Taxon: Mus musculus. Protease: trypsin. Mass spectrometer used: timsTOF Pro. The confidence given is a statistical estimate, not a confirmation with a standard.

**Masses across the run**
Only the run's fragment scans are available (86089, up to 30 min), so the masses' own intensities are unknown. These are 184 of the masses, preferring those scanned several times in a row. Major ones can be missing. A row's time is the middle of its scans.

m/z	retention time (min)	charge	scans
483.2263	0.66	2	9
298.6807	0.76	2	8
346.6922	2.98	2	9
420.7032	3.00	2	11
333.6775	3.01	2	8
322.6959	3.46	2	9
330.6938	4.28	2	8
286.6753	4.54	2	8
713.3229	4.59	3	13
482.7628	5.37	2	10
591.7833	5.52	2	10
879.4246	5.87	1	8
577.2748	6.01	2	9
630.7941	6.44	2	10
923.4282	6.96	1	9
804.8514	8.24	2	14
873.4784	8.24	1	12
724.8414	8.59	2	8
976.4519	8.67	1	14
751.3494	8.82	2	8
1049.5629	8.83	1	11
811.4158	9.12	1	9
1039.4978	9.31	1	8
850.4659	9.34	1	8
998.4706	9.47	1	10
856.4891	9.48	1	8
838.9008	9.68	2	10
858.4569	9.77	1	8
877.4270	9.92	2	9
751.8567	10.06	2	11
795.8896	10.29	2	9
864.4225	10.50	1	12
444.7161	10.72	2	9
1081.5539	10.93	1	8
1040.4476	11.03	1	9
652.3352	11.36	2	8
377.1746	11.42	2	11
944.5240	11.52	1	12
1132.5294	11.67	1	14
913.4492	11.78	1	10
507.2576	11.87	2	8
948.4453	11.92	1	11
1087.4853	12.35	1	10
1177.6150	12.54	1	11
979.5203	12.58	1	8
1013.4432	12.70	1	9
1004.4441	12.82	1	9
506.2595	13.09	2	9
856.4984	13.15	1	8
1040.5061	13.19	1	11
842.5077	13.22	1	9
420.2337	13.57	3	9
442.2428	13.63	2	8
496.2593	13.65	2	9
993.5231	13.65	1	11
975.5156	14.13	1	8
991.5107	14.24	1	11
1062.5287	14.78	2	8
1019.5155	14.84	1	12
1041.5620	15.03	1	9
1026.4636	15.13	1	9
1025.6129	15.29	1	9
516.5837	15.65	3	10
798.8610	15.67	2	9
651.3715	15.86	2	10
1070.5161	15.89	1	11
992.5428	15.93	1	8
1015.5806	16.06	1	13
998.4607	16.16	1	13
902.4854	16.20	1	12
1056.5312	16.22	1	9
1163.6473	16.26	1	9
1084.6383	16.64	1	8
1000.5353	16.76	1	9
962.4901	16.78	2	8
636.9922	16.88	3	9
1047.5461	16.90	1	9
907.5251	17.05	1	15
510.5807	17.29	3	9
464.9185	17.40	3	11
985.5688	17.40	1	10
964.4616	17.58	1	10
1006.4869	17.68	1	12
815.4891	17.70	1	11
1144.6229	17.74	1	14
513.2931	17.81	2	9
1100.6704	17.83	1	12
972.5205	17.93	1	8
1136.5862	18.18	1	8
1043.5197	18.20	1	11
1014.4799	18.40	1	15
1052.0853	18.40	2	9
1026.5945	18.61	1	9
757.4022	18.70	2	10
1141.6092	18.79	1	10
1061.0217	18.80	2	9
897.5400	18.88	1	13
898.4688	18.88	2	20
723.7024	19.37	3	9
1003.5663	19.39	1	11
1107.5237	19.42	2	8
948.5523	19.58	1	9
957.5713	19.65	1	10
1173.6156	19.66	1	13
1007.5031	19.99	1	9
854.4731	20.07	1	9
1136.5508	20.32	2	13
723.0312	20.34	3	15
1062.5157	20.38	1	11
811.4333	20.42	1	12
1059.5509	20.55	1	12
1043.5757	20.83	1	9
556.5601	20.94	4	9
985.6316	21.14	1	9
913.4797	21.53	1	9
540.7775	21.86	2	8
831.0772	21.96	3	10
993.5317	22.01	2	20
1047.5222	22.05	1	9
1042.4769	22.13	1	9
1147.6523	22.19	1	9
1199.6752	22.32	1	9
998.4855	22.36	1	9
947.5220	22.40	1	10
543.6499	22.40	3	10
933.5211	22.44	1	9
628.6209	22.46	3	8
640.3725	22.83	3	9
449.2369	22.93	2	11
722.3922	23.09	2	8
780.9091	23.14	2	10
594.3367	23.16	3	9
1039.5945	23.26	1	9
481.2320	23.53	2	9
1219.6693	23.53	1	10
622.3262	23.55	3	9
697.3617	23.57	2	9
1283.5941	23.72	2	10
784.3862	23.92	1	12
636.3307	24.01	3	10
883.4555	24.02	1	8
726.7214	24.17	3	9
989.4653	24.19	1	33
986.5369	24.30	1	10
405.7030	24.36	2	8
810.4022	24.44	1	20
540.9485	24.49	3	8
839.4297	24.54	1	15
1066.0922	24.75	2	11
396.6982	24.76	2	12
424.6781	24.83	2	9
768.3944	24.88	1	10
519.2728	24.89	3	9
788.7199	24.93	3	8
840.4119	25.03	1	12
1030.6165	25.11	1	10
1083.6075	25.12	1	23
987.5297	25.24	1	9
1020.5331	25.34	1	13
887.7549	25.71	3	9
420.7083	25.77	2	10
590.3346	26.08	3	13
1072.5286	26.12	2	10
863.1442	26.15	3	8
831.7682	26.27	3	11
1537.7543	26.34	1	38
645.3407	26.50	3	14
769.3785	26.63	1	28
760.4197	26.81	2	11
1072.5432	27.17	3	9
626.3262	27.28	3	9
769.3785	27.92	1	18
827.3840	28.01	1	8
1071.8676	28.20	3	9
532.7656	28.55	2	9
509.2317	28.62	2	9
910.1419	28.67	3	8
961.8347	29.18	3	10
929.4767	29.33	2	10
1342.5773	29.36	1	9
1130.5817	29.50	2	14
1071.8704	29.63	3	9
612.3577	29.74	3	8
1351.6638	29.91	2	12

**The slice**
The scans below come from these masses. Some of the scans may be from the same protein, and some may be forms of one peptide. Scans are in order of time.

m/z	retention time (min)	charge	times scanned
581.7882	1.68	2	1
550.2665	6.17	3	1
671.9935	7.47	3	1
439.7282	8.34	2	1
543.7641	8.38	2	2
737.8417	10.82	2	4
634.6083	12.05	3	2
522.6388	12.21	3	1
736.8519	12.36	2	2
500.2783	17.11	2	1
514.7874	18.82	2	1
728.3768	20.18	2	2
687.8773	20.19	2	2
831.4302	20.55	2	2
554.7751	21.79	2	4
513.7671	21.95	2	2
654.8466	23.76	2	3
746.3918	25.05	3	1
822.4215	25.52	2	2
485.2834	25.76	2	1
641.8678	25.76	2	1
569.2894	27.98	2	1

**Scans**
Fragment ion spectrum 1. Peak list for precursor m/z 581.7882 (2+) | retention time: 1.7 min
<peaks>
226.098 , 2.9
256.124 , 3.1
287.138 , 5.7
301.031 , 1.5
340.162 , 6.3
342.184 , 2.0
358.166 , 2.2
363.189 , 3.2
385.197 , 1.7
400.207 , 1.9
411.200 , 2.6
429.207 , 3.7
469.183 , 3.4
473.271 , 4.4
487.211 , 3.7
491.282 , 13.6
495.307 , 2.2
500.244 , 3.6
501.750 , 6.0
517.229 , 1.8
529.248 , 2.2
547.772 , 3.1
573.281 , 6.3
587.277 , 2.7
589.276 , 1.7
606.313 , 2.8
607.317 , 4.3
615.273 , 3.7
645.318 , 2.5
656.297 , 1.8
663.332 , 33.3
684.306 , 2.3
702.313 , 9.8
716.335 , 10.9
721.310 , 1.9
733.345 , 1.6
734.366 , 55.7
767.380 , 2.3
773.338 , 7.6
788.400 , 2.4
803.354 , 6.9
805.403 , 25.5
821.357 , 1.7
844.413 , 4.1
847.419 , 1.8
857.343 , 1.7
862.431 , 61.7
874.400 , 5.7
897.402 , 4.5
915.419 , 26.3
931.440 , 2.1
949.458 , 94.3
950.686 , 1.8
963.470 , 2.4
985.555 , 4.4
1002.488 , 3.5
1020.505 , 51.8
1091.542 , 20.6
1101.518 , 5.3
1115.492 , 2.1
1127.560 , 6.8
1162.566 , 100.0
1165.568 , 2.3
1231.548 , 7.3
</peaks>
Identified fragments:
m/z 340.162: b5-H2O+
m/z 358.166: b5+
m/z 363.189: y3+
m/z 411.200: b6-H2O+
m/z 429.207: b6+
m/z 473.271: y4-H2O+
m/z 491.282: y4+
m/z 500.244: b7+
m/z 501.750: y11-H2O++
m/z 573.281: parent-NH3++
m/z 589.276: y5-NH3+
m/z 606.313: y5+
m/z 645.318: y6-H2O+
m/z 663.332: y6+
m/z 734.366: y7+
m/z 805.403: y8+
m/z 844.413: y9-H2O+
m/z 862.431: y9+
m/z 897.402: b11-H2O+
m/z 915.419: b11+
m/z 931.440: y10-H2O+
m/z 949.458: y10+
m/z 1002.488: y11-H2O+
m/z 1020.505: y11+
m/z 1091.542: y12+
m/z 1162.566: parent+
Top hit: AAASGAAGDKDTK
Confidence: very high, 99%
Lower-ranked matches: none close
Protein: Cytoskeleton-associated protein 5 (Ckap5, A2AGT5)

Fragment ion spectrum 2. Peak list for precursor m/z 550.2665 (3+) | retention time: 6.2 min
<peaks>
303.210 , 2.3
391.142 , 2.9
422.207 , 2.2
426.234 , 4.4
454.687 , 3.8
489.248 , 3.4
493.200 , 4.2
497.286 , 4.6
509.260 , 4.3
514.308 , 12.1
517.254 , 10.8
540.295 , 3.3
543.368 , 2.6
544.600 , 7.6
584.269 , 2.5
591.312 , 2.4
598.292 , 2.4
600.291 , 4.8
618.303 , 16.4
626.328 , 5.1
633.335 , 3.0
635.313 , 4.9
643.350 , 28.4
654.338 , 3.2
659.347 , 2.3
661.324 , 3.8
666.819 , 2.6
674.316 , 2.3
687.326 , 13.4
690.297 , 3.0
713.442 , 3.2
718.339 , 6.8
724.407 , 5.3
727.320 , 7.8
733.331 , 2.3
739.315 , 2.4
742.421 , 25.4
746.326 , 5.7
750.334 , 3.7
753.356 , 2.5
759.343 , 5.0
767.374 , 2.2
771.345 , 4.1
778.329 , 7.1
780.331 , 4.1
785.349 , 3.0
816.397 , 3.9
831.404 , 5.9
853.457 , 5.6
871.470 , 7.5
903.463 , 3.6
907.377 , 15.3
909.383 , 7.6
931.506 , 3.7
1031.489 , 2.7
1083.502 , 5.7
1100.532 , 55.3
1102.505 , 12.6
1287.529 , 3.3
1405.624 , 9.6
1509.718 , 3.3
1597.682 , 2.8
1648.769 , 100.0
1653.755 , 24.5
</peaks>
Identified fragments:
m/z 497.286: y4-NH3+
m/z 514.308: y4+
m/z 517.254: b4+
m/z 544.600: parent-NH3+++
m/z 600.291: b5-H2O+
m/z 618.303: b5+
m/z 626.328: y5-NH3+
m/z 643.350: y5+
m/z 724.407: y6-H2O+
m/z 742.421: y6+
m/z 750.334: a6+
m/z 778.329: b6+
m/z 853.457: y7-H2O+
m/z 871.470: y7+
m/z 907.377: b7+
m/z 1031.489: y8+
m/z 1405.624: b11+
Top hit: RVTC(cam)TC(cam)EVENRPK
Confidence: very high, 99%
Lower-ranked matches: none close
Protein: N-chimaerin (Chn1, Q91V57)

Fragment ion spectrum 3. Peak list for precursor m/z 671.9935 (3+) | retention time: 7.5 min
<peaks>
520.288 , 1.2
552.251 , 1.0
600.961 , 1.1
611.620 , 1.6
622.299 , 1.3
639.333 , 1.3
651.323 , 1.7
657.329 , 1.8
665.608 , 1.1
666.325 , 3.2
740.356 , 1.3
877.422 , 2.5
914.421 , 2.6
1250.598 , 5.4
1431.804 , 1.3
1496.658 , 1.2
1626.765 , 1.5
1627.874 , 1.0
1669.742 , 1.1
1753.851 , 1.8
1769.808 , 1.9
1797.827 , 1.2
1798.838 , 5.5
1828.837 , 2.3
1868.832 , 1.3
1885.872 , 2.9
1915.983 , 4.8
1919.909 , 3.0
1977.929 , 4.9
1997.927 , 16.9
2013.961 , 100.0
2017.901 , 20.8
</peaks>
Identified fragments:
m/z 639.333: parent-H3PO4+++
m/z 666.325: parent-NH3+++
m/z 740.356: y7+
m/z 1250.598: y13+
m/z 1798.838: y18+
m/z 1868.832: y19-NH3+
m/z 1885.872: y19+
m/z 2013.961: parent+
Top hit: KSPVGKS(ph)PPATGSAYGSSQK
Confidence: low, 40%
Lower-ranked matches: KS(ph)PVGKSPPATGSAYGSSQK, very low, 15%
Localization is not certain.
Protein: Thyroid hormone receptor-associated protein 3 (Thrap3, Q569Z6), if the peptide is right

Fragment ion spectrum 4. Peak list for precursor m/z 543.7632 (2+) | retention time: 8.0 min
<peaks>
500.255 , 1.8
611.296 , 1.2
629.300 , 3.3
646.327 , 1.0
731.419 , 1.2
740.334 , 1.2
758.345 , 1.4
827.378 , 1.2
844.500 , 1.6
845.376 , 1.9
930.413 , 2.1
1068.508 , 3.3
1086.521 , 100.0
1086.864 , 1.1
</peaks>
Identified fragments:
m/z 500.255: y4-NH3+
m/z 629.300: y5-NH3+
m/z 646.327: y5+
m/z 758.345: y6-NH3+
m/z 845.376: y7-NH3+
m/z 1086.521: parent+
Top hit: (pyro)-QLSEEERGR
Confidence: low, 60%
Lower-ranked matches: none close
Protein: ER membrane protein complex subunit 10 (Emc10, Q3TAS6), if the peptide is right

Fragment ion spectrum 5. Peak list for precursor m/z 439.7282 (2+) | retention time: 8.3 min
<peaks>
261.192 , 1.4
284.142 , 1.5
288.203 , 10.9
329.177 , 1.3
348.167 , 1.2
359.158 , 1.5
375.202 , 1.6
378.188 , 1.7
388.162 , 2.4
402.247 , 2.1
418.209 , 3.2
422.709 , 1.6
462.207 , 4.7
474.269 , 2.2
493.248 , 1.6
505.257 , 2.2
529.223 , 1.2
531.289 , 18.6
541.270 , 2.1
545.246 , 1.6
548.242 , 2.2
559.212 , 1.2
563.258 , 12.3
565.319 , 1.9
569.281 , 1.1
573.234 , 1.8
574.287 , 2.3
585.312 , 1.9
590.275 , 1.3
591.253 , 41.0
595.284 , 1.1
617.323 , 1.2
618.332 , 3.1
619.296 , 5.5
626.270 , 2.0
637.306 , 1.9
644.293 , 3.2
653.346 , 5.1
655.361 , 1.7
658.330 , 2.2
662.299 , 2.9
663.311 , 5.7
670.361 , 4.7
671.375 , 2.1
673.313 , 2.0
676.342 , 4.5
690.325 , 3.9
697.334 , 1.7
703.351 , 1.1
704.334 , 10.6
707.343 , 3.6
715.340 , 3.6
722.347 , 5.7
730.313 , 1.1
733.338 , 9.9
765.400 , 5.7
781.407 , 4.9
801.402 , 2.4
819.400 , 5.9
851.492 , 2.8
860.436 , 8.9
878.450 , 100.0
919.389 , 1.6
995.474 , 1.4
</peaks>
Identified fragments:
m/z 288.203: y2+
m/z 348.167: b2+
m/z 388.162: b3-NH3+
m/z 462.207: b4+
m/z 474.269: y4+
m/z 531.289: y5+
m/z 563.258: a5+
m/z 591.253: b5+
m/z 670.361: y6-NH3+
m/z 676.342: a6+
m/z 704.334: b6+
m/z 878.450: parent+
Top hit: (fo)-YRGGEIR
Confidence: moderate, 80%
Lower-ranked matches: none close
Protein: Cytochrome b-c1 complex subunit 2, mitochondrial (Uqcrc2, Q9DB77), if the peptide is right

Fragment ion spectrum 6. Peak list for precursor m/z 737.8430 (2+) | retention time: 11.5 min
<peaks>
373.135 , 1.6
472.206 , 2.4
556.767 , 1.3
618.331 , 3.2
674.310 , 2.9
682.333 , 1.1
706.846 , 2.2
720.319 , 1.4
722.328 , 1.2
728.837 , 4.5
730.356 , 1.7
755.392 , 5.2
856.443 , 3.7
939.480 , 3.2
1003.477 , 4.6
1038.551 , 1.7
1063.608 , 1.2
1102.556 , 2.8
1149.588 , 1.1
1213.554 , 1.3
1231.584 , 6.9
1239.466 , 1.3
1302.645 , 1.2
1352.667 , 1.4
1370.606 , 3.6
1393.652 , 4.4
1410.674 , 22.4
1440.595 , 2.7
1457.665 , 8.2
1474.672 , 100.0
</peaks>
Identified fragments:
m/z 373.135: b3+
m/z 472.206: b4+
m/z 618.331: y5+
m/z 728.837: parent-H2O++
m/z 755.392: y6+
m/z 856.443: y7+
m/z 939.480: y8-CH4SO+
m/z 1003.477: y8+
m/z 1038.551: y9-CH4SO+
m/z 1102.556: y9+
m/z 1231.584: y10+
m/z 1474.672: parent+
Top hit: NEEVM(ox)THSGLWR
Confidence: very high, 99%
Lower-ranked matches: none close
Protein: Voltage-dependent calcium channel gamma-2 subunit (Cacng2, O88602) (or a close relative)

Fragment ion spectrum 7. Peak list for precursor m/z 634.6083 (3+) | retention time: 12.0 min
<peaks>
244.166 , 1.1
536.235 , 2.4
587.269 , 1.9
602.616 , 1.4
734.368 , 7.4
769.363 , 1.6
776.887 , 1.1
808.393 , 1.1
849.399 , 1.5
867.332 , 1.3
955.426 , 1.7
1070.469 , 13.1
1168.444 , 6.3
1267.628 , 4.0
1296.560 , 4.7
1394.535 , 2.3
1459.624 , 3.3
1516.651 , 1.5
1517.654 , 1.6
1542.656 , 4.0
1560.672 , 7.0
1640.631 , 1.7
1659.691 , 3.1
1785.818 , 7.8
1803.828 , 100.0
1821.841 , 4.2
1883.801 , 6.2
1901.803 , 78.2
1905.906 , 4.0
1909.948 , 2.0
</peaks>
Identified fragments:
m/z 244.166: y2+
m/z 734.368: y6+
m/z 769.363: b6-H3PO4+
m/z 849.399: y7+
m/z 867.332: b6+
m/z 955.426: b7-H3PO4+
m/z 1070.469: b8-H3PO4+
m/z 1168.444: b8+
m/z 1296.560: b10-H3PO4+
m/z 1394.535: b10+
m/z 1459.624: b11-H3PO4+
m/z 1560.672: b12-H3PO4+
m/z 1640.631: b12-H2O+
m/z 1901.803: parent+
Top hit: RS(ph)REEEWDPEYTPK
Confidence: moderate, 80%
Lower-ranked matches: none close
Protein: Thyroid hormone receptor-associated protein 3 (Thrap3, Q569Z6), if the peptide is right

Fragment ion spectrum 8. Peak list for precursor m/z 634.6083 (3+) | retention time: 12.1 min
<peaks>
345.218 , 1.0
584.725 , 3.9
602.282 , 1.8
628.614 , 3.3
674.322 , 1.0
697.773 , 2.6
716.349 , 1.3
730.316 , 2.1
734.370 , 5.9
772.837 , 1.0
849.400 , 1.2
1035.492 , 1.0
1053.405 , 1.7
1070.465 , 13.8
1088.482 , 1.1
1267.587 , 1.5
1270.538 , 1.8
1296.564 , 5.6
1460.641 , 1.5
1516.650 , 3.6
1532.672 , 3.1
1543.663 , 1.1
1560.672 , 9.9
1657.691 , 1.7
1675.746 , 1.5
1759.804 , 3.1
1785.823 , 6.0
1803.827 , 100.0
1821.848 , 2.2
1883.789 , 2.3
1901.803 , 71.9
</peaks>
Identified fragments:
m/z 345.218: y3+
m/z 584.725: b8++
m/z 628.614: parent-H2O+++
m/z 697.773: b10++
m/z 716.349: y6-H2O+
m/z 730.316: b11-H3PO4++
m/z 734.370: y6+
m/z 849.400: y7+
m/z 1035.492: y8+
m/z 1053.405: b7+
m/z 1070.465: b8-H3PO4+
m/z 1296.564: b10-H3PO4+
m/z 1560.672: b12-H3PO4+
m/z 1657.691: b13-H3PO4+
m/z 1901.803: parent+
Top hit: RS(ph)REEEWDPEYTPK
Confidence: high, 90%
Lower-ranked matches: none close
Protein: Thyroid hormone receptor-associated protein 3 (Thrap3, Q569Z6)

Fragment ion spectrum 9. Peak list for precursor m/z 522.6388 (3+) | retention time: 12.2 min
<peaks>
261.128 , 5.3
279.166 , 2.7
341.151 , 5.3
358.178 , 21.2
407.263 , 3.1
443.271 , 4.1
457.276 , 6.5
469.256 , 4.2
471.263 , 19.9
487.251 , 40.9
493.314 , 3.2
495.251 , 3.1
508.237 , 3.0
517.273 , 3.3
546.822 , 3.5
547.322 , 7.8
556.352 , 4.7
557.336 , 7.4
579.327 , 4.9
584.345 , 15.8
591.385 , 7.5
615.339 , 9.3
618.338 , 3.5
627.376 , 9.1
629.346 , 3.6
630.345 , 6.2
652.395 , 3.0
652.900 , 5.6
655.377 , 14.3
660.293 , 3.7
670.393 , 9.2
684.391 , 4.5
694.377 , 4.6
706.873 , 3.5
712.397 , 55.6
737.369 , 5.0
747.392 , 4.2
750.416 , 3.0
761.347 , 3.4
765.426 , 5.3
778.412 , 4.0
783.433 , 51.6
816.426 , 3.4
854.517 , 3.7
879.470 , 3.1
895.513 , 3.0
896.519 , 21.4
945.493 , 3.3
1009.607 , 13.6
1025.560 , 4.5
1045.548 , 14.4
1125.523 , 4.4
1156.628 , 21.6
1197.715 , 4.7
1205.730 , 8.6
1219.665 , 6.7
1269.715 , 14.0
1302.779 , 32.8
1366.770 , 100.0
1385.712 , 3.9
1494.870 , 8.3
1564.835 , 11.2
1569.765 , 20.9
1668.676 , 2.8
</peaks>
Identified fragments:
m/z 261.128: int. LM(ox)
m/z 358.178: int. PLM(ox)
m/z 471.263: int. PLM(ox)L
m/z 487.251: y4+
m/z 493.314: b5-CH4SO+
m/z 584.345: int. PLM(ox)LI
m/z 615.339: y5+
m/z 652.900: b12++
m/z 670.393: b6+
m/z 694.377: y6-H2O+
m/z 712.397: y6+
m/z 765.426: y7-H2O+
m/z 783.433: y7+
m/z 854.517: b8+
m/z 896.519: y8+
m/z 1009.607: y9+
m/z 1156.628: y10+
m/z 1205.730: y11-CH4SO+
m/z 1269.715: y11+
m/z 1302.779: y12-CH4SO+
m/z 1366.770: y12+
m/z 1494.870: y13+
Top hit: AKPLM(ox)LIAPKPQDK
Confidence: very high, 99%
Lower-ranked matches: none close
Protein: Activity-dependent neuroprotector homeobox protein (Adnp, Q9Z103)

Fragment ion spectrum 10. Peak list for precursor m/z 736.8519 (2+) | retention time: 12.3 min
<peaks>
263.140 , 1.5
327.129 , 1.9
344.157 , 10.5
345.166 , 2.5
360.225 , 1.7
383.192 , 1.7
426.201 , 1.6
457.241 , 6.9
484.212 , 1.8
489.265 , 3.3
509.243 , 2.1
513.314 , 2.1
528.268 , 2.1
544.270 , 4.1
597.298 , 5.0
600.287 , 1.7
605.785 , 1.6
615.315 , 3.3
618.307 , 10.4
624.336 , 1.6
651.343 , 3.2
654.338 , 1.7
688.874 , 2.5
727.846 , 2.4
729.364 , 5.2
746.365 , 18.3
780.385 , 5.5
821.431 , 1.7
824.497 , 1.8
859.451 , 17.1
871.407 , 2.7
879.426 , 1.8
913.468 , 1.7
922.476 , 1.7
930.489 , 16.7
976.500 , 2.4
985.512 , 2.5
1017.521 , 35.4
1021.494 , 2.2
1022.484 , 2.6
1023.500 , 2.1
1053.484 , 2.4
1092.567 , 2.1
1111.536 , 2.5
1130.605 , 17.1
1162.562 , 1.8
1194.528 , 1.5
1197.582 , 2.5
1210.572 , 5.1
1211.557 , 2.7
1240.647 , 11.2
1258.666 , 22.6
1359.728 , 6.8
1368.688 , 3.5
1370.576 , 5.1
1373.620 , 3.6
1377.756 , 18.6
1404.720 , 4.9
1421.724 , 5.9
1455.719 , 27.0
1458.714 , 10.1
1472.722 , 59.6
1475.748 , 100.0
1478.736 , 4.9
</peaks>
Identified fragments:
m/z 263.140: b2+
m/z 605.785: y10++
m/z 651.343: y5+
m/z 727.846: parent-H2O++
m/z 780.385: y6+
m/z 1022.484: y8+
m/z 1210.572: y10+
m/z 1373.620: y11+
Top hit: VYTSNQEFETVR
Confidence: high, 90%
Lower-ranked matches: none close
Protein: Ubiquitin carboxyl-terminal hydrolase 47 (Usp47, Q8BY87)
Looks chimeric with: SQQLSALQEENVK [z=2] - b3+ 344.157, y3+ 360.225, b4+ 457.241, y4+ 489.265, b5+ 544.270, y5+ 618.307, y6+ 746.365, y7+ 859.451, y8+ 930.489, y9+ 1017.521, y10+ 1130.605, y11+ 1258.666

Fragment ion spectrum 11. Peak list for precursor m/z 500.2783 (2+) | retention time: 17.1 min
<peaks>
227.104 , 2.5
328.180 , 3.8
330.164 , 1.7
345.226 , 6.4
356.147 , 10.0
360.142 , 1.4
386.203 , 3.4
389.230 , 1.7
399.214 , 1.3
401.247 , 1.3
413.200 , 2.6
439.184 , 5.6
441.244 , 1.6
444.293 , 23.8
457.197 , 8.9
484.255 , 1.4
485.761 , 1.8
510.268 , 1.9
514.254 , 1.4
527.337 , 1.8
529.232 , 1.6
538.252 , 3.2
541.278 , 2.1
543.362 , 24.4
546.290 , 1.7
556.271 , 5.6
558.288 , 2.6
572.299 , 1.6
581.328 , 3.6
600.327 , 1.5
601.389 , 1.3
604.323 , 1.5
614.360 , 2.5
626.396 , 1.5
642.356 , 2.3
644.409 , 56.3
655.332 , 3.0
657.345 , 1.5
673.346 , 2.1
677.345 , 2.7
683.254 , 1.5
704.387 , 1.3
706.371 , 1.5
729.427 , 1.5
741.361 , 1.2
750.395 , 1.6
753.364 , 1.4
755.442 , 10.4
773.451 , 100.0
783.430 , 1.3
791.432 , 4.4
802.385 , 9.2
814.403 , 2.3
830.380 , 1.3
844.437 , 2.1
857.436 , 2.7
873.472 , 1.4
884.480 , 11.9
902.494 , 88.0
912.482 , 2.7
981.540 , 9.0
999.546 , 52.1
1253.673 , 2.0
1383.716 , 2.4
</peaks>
Identified fragments:
m/z 227.104: b2+
m/z 345.226: y3+
m/z 356.147: b3+
m/z 360.142: int. EET
m/z 439.184: b4-H2O+
m/z 444.293: y4+
m/z 457.197: b4+
m/z 538.252: b5-H2O+
m/z 543.362: y5+
m/z 556.271: b5+
m/z 626.396: y6-H2O+
m/z 644.409: y6+
m/z 655.332: b6+
m/z 750.395: b7-H2O+
m/z 755.442: y7-H2O+
m/z 773.451: y7+
m/z 884.480: y8-H2O+
m/z 902.494: y8+
m/z 999.546: parent+
Top hit: PEETVVIGR
Confidence: very high, 99%
Lower-ranked matches: none close
Protein: F-box only protein 6 (Fbxo6, Q9QZN4)

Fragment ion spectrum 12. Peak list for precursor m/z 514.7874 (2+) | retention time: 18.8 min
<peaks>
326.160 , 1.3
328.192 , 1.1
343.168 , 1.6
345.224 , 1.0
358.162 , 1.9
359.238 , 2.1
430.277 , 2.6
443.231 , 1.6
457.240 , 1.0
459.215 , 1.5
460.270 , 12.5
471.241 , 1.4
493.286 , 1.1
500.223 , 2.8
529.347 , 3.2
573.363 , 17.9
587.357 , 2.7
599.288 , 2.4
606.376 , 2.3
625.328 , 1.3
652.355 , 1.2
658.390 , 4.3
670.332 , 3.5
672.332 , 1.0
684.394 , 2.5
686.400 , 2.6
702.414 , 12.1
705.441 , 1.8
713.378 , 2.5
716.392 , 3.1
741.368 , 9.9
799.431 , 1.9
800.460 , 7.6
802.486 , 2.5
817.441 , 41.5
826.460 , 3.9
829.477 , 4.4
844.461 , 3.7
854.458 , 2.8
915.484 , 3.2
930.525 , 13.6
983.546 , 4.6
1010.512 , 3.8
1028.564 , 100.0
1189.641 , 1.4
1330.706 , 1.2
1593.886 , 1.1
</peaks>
Identified fragments:
m/z 359.238: y3+
m/z 430.277: y4+
m/z 500.223: b3+
m/z 529.347: y5+
m/z 599.288: b4+
m/z 658.390: y6+
m/z 670.332: b5+
m/z 713.378: a6+
m/z 741.368: b6+
m/z 826.460: y7-H2O+
m/z 844.461: y7+
m/z 854.458: b7+
m/z 1028.564: parent+
Top hit: (fo)-RWEVAALR
Confidence: very low, 35%
Lower-ranked matches: none close
Protein: Cytochrome b-c1 complex subunit 2, mitochondrial (Uqcrc2, Q9DB77), if the peptide is right

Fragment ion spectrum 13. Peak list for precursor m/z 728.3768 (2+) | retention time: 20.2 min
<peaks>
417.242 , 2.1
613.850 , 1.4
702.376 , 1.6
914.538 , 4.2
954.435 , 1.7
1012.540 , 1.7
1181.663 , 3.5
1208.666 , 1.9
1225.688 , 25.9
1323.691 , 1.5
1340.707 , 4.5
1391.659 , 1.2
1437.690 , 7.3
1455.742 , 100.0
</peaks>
Identified fragments:
m/z 417.242: y3+
m/z 914.538: y7+
m/z 1012.540: y8-NH3+
m/z 1208.666: y10-NH3+
m/z 1225.688: y10+
m/z 1323.691: y11-NH3+
m/z 1340.707: y11+
m/z 1455.742: parent+
Top hit: DDPVDLRLDIER
Confidence: high, 90%
Lower-ranked matches: none close
Protein: Thyroid hormone receptor-associated protein 3 (Thrap3, Q569Z6)

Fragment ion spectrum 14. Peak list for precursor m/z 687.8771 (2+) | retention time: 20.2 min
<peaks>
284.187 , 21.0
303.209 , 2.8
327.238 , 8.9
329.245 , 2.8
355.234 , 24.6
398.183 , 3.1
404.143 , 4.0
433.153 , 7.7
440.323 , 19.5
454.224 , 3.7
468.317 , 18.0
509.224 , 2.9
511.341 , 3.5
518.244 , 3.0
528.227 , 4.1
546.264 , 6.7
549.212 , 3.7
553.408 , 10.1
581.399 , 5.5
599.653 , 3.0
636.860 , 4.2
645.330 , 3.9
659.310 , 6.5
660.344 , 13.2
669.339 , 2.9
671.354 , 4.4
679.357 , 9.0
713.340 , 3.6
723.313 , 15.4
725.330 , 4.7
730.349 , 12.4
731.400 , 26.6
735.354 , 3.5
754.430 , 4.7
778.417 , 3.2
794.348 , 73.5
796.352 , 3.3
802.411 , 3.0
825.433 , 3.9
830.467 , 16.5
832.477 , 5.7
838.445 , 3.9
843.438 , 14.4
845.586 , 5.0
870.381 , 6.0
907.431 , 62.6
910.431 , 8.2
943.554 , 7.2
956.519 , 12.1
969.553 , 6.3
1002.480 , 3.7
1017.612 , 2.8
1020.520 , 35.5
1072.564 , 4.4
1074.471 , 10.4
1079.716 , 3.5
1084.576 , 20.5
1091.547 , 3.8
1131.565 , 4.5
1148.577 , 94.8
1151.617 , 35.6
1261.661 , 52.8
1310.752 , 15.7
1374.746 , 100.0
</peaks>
Identified fragments:
m/z 327.238: a4+
m/z 355.234: b4+
m/z 440.323: a5+
m/z 454.224: y7++
m/z 468.317: b5+
m/z 553.408: a6+
m/z 581.399: b6+
m/z 659.310: y5-CH4SO+
m/z 679.357: parent-NH3++
m/z 723.313: y5+
m/z 730.349: y6-CH4SO+
m/z 794.348: y6+
m/z 843.438: y7-CH4SO+
m/z 907.431: y7+
m/z 956.519: y8-CH4SO+
m/z 1020.520: y8+
m/z 1084.576: y10-CH4SO+
m/z 1091.547: y9+
m/z 1131.565: y10-NH3+
m/z 1148.577: y10+
m/z 1261.661: y11+
m/z 1374.746: parent+
Top hit: ILGALIAM(ox)YEHK
Confidence: high, 95%
Lower-ranked matches: none close
Protein: Glucose-6-phosphate isomerase (Gpi, P06745)

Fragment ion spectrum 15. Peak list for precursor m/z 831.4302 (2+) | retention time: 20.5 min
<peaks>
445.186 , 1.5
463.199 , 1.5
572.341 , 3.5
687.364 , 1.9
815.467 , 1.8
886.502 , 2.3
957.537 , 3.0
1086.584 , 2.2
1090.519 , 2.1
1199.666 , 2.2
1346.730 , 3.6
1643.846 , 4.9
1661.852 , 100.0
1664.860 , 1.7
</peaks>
Identified fragments:
m/z 445.186: b3-H2O+
m/z 463.199: b3+
m/z 572.341: y6+
m/z 687.364: y7+
m/z 815.467: y8+
m/z 886.502: y9+
m/z 957.537: y10+
m/z 1086.584: y11+
m/z 1090.519: b9+
m/z 1199.666: y12+
m/z 1346.730: y13+
m/z 1661.852: parent+
Top hit: EWFLEAAKDPSAVAK
Confidence: very high, 99%
Lower-ranked matches: none close
Protein: Glucose-6-phosphate isomerase (Gpi, P06745)

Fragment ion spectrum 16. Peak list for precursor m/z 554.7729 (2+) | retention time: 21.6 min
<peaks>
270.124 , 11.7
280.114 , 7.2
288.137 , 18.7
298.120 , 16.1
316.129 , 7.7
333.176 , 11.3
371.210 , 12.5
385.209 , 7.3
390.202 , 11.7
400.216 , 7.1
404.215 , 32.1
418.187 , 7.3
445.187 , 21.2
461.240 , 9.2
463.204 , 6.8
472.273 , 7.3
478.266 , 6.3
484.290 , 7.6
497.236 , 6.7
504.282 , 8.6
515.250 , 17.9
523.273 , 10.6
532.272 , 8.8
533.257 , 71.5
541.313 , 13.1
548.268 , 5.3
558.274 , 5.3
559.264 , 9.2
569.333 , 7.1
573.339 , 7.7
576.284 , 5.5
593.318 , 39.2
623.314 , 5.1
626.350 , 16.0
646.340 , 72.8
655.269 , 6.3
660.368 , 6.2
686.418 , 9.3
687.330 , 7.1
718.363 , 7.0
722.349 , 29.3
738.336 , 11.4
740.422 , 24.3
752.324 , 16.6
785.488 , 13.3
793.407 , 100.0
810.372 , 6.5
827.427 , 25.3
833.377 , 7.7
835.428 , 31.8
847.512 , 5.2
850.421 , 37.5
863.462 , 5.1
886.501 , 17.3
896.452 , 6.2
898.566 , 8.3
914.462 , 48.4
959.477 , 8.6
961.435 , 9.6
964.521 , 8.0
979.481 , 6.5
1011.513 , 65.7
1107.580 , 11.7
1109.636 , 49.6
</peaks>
Against scan 15, the neutral mass is about 553.31 Da lighter. Recurring here: scan 15's b3+. Shifted by that mass: that scan's y10+ to 404.215 (y4+ here), y11+ to 533.257 (y5+ here), y12+ to 646.340 (y6+ here), y13+ to 793.407 (y7+ here).
Identified fragments:
m/z 288.137: a2+
m/z 298.120: b2-H2O+
m/z 316.129: b2+
m/z 333.176: y3+
m/z 385.209: int. LEAA
m/z 390.202: int. FLE
m/z 400.216: int. EAAK
m/z 404.215: y4+
m/z 445.187: b3-H2O+
m/z 461.240: int. FLEA
m/z 463.204: b3+
m/z 515.250: y5-H2O+
m/z 533.257: y5+
m/z 558.274: b4-H2O+
m/z 576.284: b4+
m/z 646.340: y6+
m/z 793.407: y7+
m/z 979.481: y8+
Top hit: EWFLEAAKD
Confidence: very high, 99%
Lower-ranked matches: none close
Protein: Glucose-6-phosphate isomerase (Gpi, P06745)

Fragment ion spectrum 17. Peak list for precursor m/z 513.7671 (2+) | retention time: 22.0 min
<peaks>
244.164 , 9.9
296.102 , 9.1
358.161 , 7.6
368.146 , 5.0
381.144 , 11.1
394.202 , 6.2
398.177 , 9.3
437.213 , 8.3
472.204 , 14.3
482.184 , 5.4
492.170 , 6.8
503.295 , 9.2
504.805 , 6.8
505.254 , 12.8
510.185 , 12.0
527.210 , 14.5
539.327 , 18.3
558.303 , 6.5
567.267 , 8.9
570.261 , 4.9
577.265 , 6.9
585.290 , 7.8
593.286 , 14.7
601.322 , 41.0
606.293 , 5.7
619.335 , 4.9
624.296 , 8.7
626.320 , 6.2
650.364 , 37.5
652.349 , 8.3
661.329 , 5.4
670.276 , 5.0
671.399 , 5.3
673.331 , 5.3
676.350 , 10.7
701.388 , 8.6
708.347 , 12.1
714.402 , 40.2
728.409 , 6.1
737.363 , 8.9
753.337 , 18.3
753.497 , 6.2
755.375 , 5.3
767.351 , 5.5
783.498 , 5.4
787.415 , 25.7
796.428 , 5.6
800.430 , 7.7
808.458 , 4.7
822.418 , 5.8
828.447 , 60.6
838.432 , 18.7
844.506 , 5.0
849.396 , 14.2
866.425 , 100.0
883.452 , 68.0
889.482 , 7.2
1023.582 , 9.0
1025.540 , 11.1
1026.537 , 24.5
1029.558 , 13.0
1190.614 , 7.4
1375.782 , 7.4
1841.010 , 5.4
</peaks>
Identified fragments: nothing assigned
Top hit: none found

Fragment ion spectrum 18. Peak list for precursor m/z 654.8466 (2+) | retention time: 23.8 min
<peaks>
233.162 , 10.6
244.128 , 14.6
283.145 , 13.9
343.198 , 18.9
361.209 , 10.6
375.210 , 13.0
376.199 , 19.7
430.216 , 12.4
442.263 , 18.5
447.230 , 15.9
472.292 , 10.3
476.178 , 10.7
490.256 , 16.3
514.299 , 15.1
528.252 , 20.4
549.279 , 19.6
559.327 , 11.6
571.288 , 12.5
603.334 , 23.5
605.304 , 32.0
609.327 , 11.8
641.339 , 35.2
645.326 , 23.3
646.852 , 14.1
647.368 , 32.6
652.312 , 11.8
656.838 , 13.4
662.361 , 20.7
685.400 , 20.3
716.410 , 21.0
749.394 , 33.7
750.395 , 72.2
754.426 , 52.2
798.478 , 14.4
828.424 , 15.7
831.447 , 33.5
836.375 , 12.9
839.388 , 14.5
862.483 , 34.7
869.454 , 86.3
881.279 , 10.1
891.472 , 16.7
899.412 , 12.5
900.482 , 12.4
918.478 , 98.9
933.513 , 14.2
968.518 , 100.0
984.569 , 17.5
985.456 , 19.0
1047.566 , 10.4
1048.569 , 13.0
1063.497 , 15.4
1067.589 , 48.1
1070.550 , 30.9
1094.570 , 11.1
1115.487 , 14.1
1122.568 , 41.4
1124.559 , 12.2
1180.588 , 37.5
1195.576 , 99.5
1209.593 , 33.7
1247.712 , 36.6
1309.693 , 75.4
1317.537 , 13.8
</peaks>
Identified fragments:
m/z 244.128: b3+
m/z 343.198: y3-H2O+
m/z 361.209: y3+
m/z 490.256: y4+
m/z 603.334: y5+
m/z 605.304: y11++
m/z 716.410: y6+
m/z 831.447: y7+
m/z 918.478: y8+
m/z 1063.497: b10+
m/z 1122.568: y10+
m/z 1209.593: y11+
Top hit: VSGFSDLIEDVK
Confidence: high, 90%
Lower-ranked matches: none close
Protein: N-chimaerin (Chn1, Q91V57)

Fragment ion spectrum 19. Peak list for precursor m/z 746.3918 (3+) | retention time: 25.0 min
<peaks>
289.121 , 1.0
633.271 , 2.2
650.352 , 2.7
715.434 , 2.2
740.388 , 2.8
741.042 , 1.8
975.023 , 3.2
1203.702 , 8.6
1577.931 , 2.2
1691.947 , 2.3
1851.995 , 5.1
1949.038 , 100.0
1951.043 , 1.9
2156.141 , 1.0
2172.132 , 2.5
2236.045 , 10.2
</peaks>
Identified fragments:
m/z 289.121: b2+
m/z 633.271: int. PC(cam)DFL
m/z 650.352: y16+++
m/z 715.434: y12++
m/z 740.388: parent-H2O+++
m/z 975.023: y16++
m/z 1203.702: y10+
m/z 1691.947: y14+
m/z 1851.995: y15+
m/z 1949.038: y16+
Top hit: (fo)-M(ox)IPC(cam)DFLIPVQTQHPIRK
Confidence: low, 40%
Lower-ranked matches: none close
Protein: Glucose-6-phosphate isomerase (Gpi, P06745), if the peptide is right

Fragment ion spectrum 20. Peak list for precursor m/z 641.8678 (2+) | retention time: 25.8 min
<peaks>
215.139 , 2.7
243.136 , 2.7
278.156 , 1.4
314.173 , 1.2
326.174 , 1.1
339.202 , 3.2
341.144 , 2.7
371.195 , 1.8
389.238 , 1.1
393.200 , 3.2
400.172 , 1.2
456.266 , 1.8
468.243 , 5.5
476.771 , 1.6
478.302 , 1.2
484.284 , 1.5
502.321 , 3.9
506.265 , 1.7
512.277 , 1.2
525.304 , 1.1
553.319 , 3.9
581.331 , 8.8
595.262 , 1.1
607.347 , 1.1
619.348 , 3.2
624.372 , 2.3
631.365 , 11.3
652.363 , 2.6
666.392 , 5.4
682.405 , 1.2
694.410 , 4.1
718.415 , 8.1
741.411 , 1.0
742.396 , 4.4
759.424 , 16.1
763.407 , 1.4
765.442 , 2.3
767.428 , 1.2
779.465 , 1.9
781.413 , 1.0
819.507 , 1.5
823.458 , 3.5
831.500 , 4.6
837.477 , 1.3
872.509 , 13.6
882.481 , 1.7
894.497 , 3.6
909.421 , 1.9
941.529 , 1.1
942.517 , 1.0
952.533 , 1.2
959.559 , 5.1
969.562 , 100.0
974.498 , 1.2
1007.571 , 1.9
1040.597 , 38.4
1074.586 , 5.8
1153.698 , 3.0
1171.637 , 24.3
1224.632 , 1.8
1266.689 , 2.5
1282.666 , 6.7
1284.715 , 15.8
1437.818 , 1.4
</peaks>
Identified fragments:
m/z 215.139: a2+
m/z 243.136: b2+
m/z 314.173: b3+
m/z 339.202: int. PLQ
m/z 371.195: int. LQE
m/z 389.238: y3+
m/z 468.243: int. PLQE
m/z 476.771: y8-NH3++
m/z 502.321: y4+
m/z 581.331: int. PLQEL
m/z 624.372: a6+
m/z 631.365: y5+
m/z 652.363: b6+
m/z 694.410: int. PLQELI
m/z 741.411: y6-H2O+
m/z 742.396: y6-NH3+
m/z 759.424: y6+
m/z 763.407: b7-H2O+
m/z 781.413: b7+
m/z 872.509: y7+
m/z 894.497: b8+
m/z 952.533: y8-NH3+
m/z 969.562: y8+
m/z 1007.571: b9+
m/z 1040.597: y9+
m/z 1153.698: y10+
Top hit: ELAPLQELIEK
Confidence: very high, 99%
Lower-ranked matches: none close
Protein: MOB kinase activator 1A (Mob1a, Q921Y0) (or a close relative)
Looks chimeric with: IPDQLVILDMK [z=2] - y4+ 506.265, y5+ 619.348, y6+ 718.415, b7+ 779.465, y7+ 831.500, y8+ 959.559, y9+ 1074.586, y10+ 1171.637

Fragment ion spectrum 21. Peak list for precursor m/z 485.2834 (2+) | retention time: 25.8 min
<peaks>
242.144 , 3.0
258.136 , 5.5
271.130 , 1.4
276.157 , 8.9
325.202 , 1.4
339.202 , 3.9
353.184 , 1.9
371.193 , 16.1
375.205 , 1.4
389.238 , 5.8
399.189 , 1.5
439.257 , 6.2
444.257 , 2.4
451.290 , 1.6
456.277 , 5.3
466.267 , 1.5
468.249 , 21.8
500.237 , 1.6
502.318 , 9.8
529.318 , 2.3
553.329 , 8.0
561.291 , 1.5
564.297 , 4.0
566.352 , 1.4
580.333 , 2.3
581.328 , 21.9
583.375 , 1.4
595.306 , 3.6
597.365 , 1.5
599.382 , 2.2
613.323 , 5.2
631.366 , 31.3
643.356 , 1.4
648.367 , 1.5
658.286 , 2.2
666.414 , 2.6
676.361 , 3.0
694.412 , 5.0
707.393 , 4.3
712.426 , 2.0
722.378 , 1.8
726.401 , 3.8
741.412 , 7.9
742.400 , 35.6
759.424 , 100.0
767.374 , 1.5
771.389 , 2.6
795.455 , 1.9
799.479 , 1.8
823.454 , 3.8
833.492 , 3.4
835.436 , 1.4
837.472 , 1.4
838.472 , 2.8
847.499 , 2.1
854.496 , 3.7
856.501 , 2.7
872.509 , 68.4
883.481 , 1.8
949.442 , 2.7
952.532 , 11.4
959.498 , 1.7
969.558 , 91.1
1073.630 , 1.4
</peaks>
Relative to scan 20, the neutral mass is about 313.17 Da lighter. Shared peaks include that scan's y3+, y4+, y5+, y6+ and y7+. Shifted by that mass: scan 20's b6+ to 339.202 (b3+ here), b7+ to 468.249 (b4+ here), b8+ to 581.328 (b5+ here), b9+ to 694.412 (b6+ here).
Identified fragments:
m/z 276.157: y2+
m/z 339.202: b3+
m/z 353.184: int. LQE-H2O
m/z 371.193: int. LQE
m/z 389.238: y3+
m/z 468.249: b4+
m/z 502.318: y4+
m/z 564.297: b5-NH3+
m/z 581.328: b5+
m/z 631.366: y5+
m/z 666.414: a6+
m/z 694.412: b6+
m/z 741.412: y6-H2O+
m/z 742.400: y6-NH3+
m/z 759.424: y6+
m/z 795.455: a7+
m/z 823.454: b7+
m/z 854.496: y7-H2O+
m/z 872.509: y7+
m/z 969.558: parent+
Top hit: PLQELIEK
Confidence: very high, 99%
Lower-ranked matches: none close
Protein: MOB kinase activator 1A (Mob1a, Q921Y0) (or a close relative)

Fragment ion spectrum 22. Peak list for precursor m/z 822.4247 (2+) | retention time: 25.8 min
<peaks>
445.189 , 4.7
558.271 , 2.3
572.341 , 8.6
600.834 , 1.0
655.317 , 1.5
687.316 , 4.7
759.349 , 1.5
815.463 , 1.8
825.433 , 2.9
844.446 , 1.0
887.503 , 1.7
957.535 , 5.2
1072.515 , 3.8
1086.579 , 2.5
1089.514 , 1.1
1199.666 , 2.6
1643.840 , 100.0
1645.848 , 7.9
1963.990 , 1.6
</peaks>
Identified fragments:
m/z 445.189: b3+
m/z 558.271: b4+
m/z 572.341: y6+
m/z 655.317: b12-H2O++
m/z 687.316: b5+
m/z 815.463: y8+
m/z 957.535: y10+
m/z 1072.515: b9+
m/z 1086.579: y11+
m/z 1199.666: y12+
m/z 1643.840: parent+
Top hit: (pyro)-EWFLEAAKDPSAVAK
Confidence: very low, 35%
Lower-ranked matches: none close
Protein: Glucose-6-phosphate isomerase (Gpi, P06745), if the peptide is right

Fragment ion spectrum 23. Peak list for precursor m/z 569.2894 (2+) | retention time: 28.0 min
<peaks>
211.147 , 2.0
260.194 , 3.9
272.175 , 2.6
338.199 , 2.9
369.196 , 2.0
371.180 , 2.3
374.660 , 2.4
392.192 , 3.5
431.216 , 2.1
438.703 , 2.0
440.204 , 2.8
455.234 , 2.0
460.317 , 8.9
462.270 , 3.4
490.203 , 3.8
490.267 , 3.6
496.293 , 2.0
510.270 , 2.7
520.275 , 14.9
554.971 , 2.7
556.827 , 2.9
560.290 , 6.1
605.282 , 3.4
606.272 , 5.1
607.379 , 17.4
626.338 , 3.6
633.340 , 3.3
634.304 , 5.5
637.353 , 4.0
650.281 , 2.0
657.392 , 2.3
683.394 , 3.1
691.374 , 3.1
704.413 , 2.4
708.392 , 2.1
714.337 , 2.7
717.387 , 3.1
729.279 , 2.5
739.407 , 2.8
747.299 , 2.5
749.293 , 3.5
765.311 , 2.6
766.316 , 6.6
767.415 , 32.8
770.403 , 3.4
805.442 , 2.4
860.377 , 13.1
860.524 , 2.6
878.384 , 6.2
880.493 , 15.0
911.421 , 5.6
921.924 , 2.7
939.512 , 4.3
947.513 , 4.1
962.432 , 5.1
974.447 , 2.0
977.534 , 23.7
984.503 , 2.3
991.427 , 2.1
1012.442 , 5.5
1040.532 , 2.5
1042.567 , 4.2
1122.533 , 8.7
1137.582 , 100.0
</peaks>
Identified fragments:
m/z 260.194: y2+
m/z 371.180: b3+
m/z 460.317: y4+
m/z 560.290: parent-H2O++
m/z 607.379: y5+
m/z 747.299: b6-H2O+
m/z 765.311: b6+
m/z 767.415: y6+
m/z 860.377: b7-H2O+
m/z 878.384: b7+
m/z 880.493: y7+
m/z 977.534: y8+
m/z 1137.582: parent+
Top hit: C(cam)PLC(cam)FSILK
Confidence: very high, 99%
Lower-ranked matches: none close
Protein: Activity-dependent neuroprotector homeobox protein (Adnp, Q9Z103)

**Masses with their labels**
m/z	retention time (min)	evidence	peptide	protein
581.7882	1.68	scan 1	AAASGAAGDKDTK	Ckap5
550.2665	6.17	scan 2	RVTC(cam)TC(cam)EVENRPK	Chn1
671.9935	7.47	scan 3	KSPVGKS(ph)PPATGSAYGSSQK (only a guess)	Thrap3, if the peptide is right
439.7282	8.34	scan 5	(fo)-YRGGEIR (uncertain)	Uqcrc2, if the peptide is right
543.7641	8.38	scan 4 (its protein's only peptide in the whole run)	(pyro)-QLSEEERGR (uncertain)	Emc10, if the peptide is right (rests on one peptide)
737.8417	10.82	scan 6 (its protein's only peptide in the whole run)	NEEVM(ox)THSGLWR	Cacng2 (or a close relative) (rests on one peptide)
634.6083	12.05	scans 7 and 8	RS(ph)REEEWDPEYTPK	Thrap3
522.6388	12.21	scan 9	AKPLM(ox)LIAPKPQDK	Adnp
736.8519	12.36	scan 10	VYTSNQEFETVR	Usp47
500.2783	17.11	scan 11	PEETVVIGR	Fbxo6
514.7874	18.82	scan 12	(fo)-RWEVAALR (only a guess)	Uqcrc2, if the peptide is right
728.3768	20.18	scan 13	DDPVDLRLDIER	Thrap3
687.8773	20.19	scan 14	ILGALIAM(ox)YEHK	Gpi
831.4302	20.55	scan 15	EWFLEAAKDPSAVAK	Gpi
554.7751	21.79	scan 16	EWFLEAAKD	Gpi
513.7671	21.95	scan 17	unlabelled	-
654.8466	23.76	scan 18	VSGFSDLIEDVK	Chn1
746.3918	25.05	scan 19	(fo)-M(ox)IPC(cam)DFLIPVQTQHPIRK (only a guess)	Gpi, if the peptide is right
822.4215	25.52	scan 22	(pyro)-EWFLEAAKDPSAVAK (only a guess)	Gpi, if the peptide is right
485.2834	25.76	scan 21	PLQELIEK	Mob1a (or a close relative)
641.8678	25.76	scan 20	ELAPLQELIEK	Mob1a (or a close relative)
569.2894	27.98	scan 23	C(cam)PLC(cam)FSILK	Adnp

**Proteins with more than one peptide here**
- Scans 2 and 18: 2 peptides of N-chimaerin (Chn1, Q91V57). These scans cover residues 32-44 and 305-316 of its 459 residues.
- Scans 8 and 13: 2 peptides of Thyroid hormone receptor-associated protein 3 (Thrap3, Q569Z6). These scans cover residues 709-720 and 859-872 of its 951 residues. Scans 3 and 7 may belong here too.
- Scans 9 and 23: 2 peptides of Activity-dependent neuroprotector homeobox protein (Adnp, Q9Z103). These scans cover residues 265-278 and 623-631 of its 1108 residues.
- Scans 14, 15 and 16: 3 peptides of Glucose-6-phosphate isomerase (Gpi, P06745). These scans cover residues 227-241 and 486-497 of its 558 residues. Scans 19 and 22 may belong here too.
- Scans 20 and 21: 2 peptides of MOB kinase activator 1A (Mob1a, Q921Y0). These scans cover residues 200-210 of its 216 residues. Each could also come from a close relative.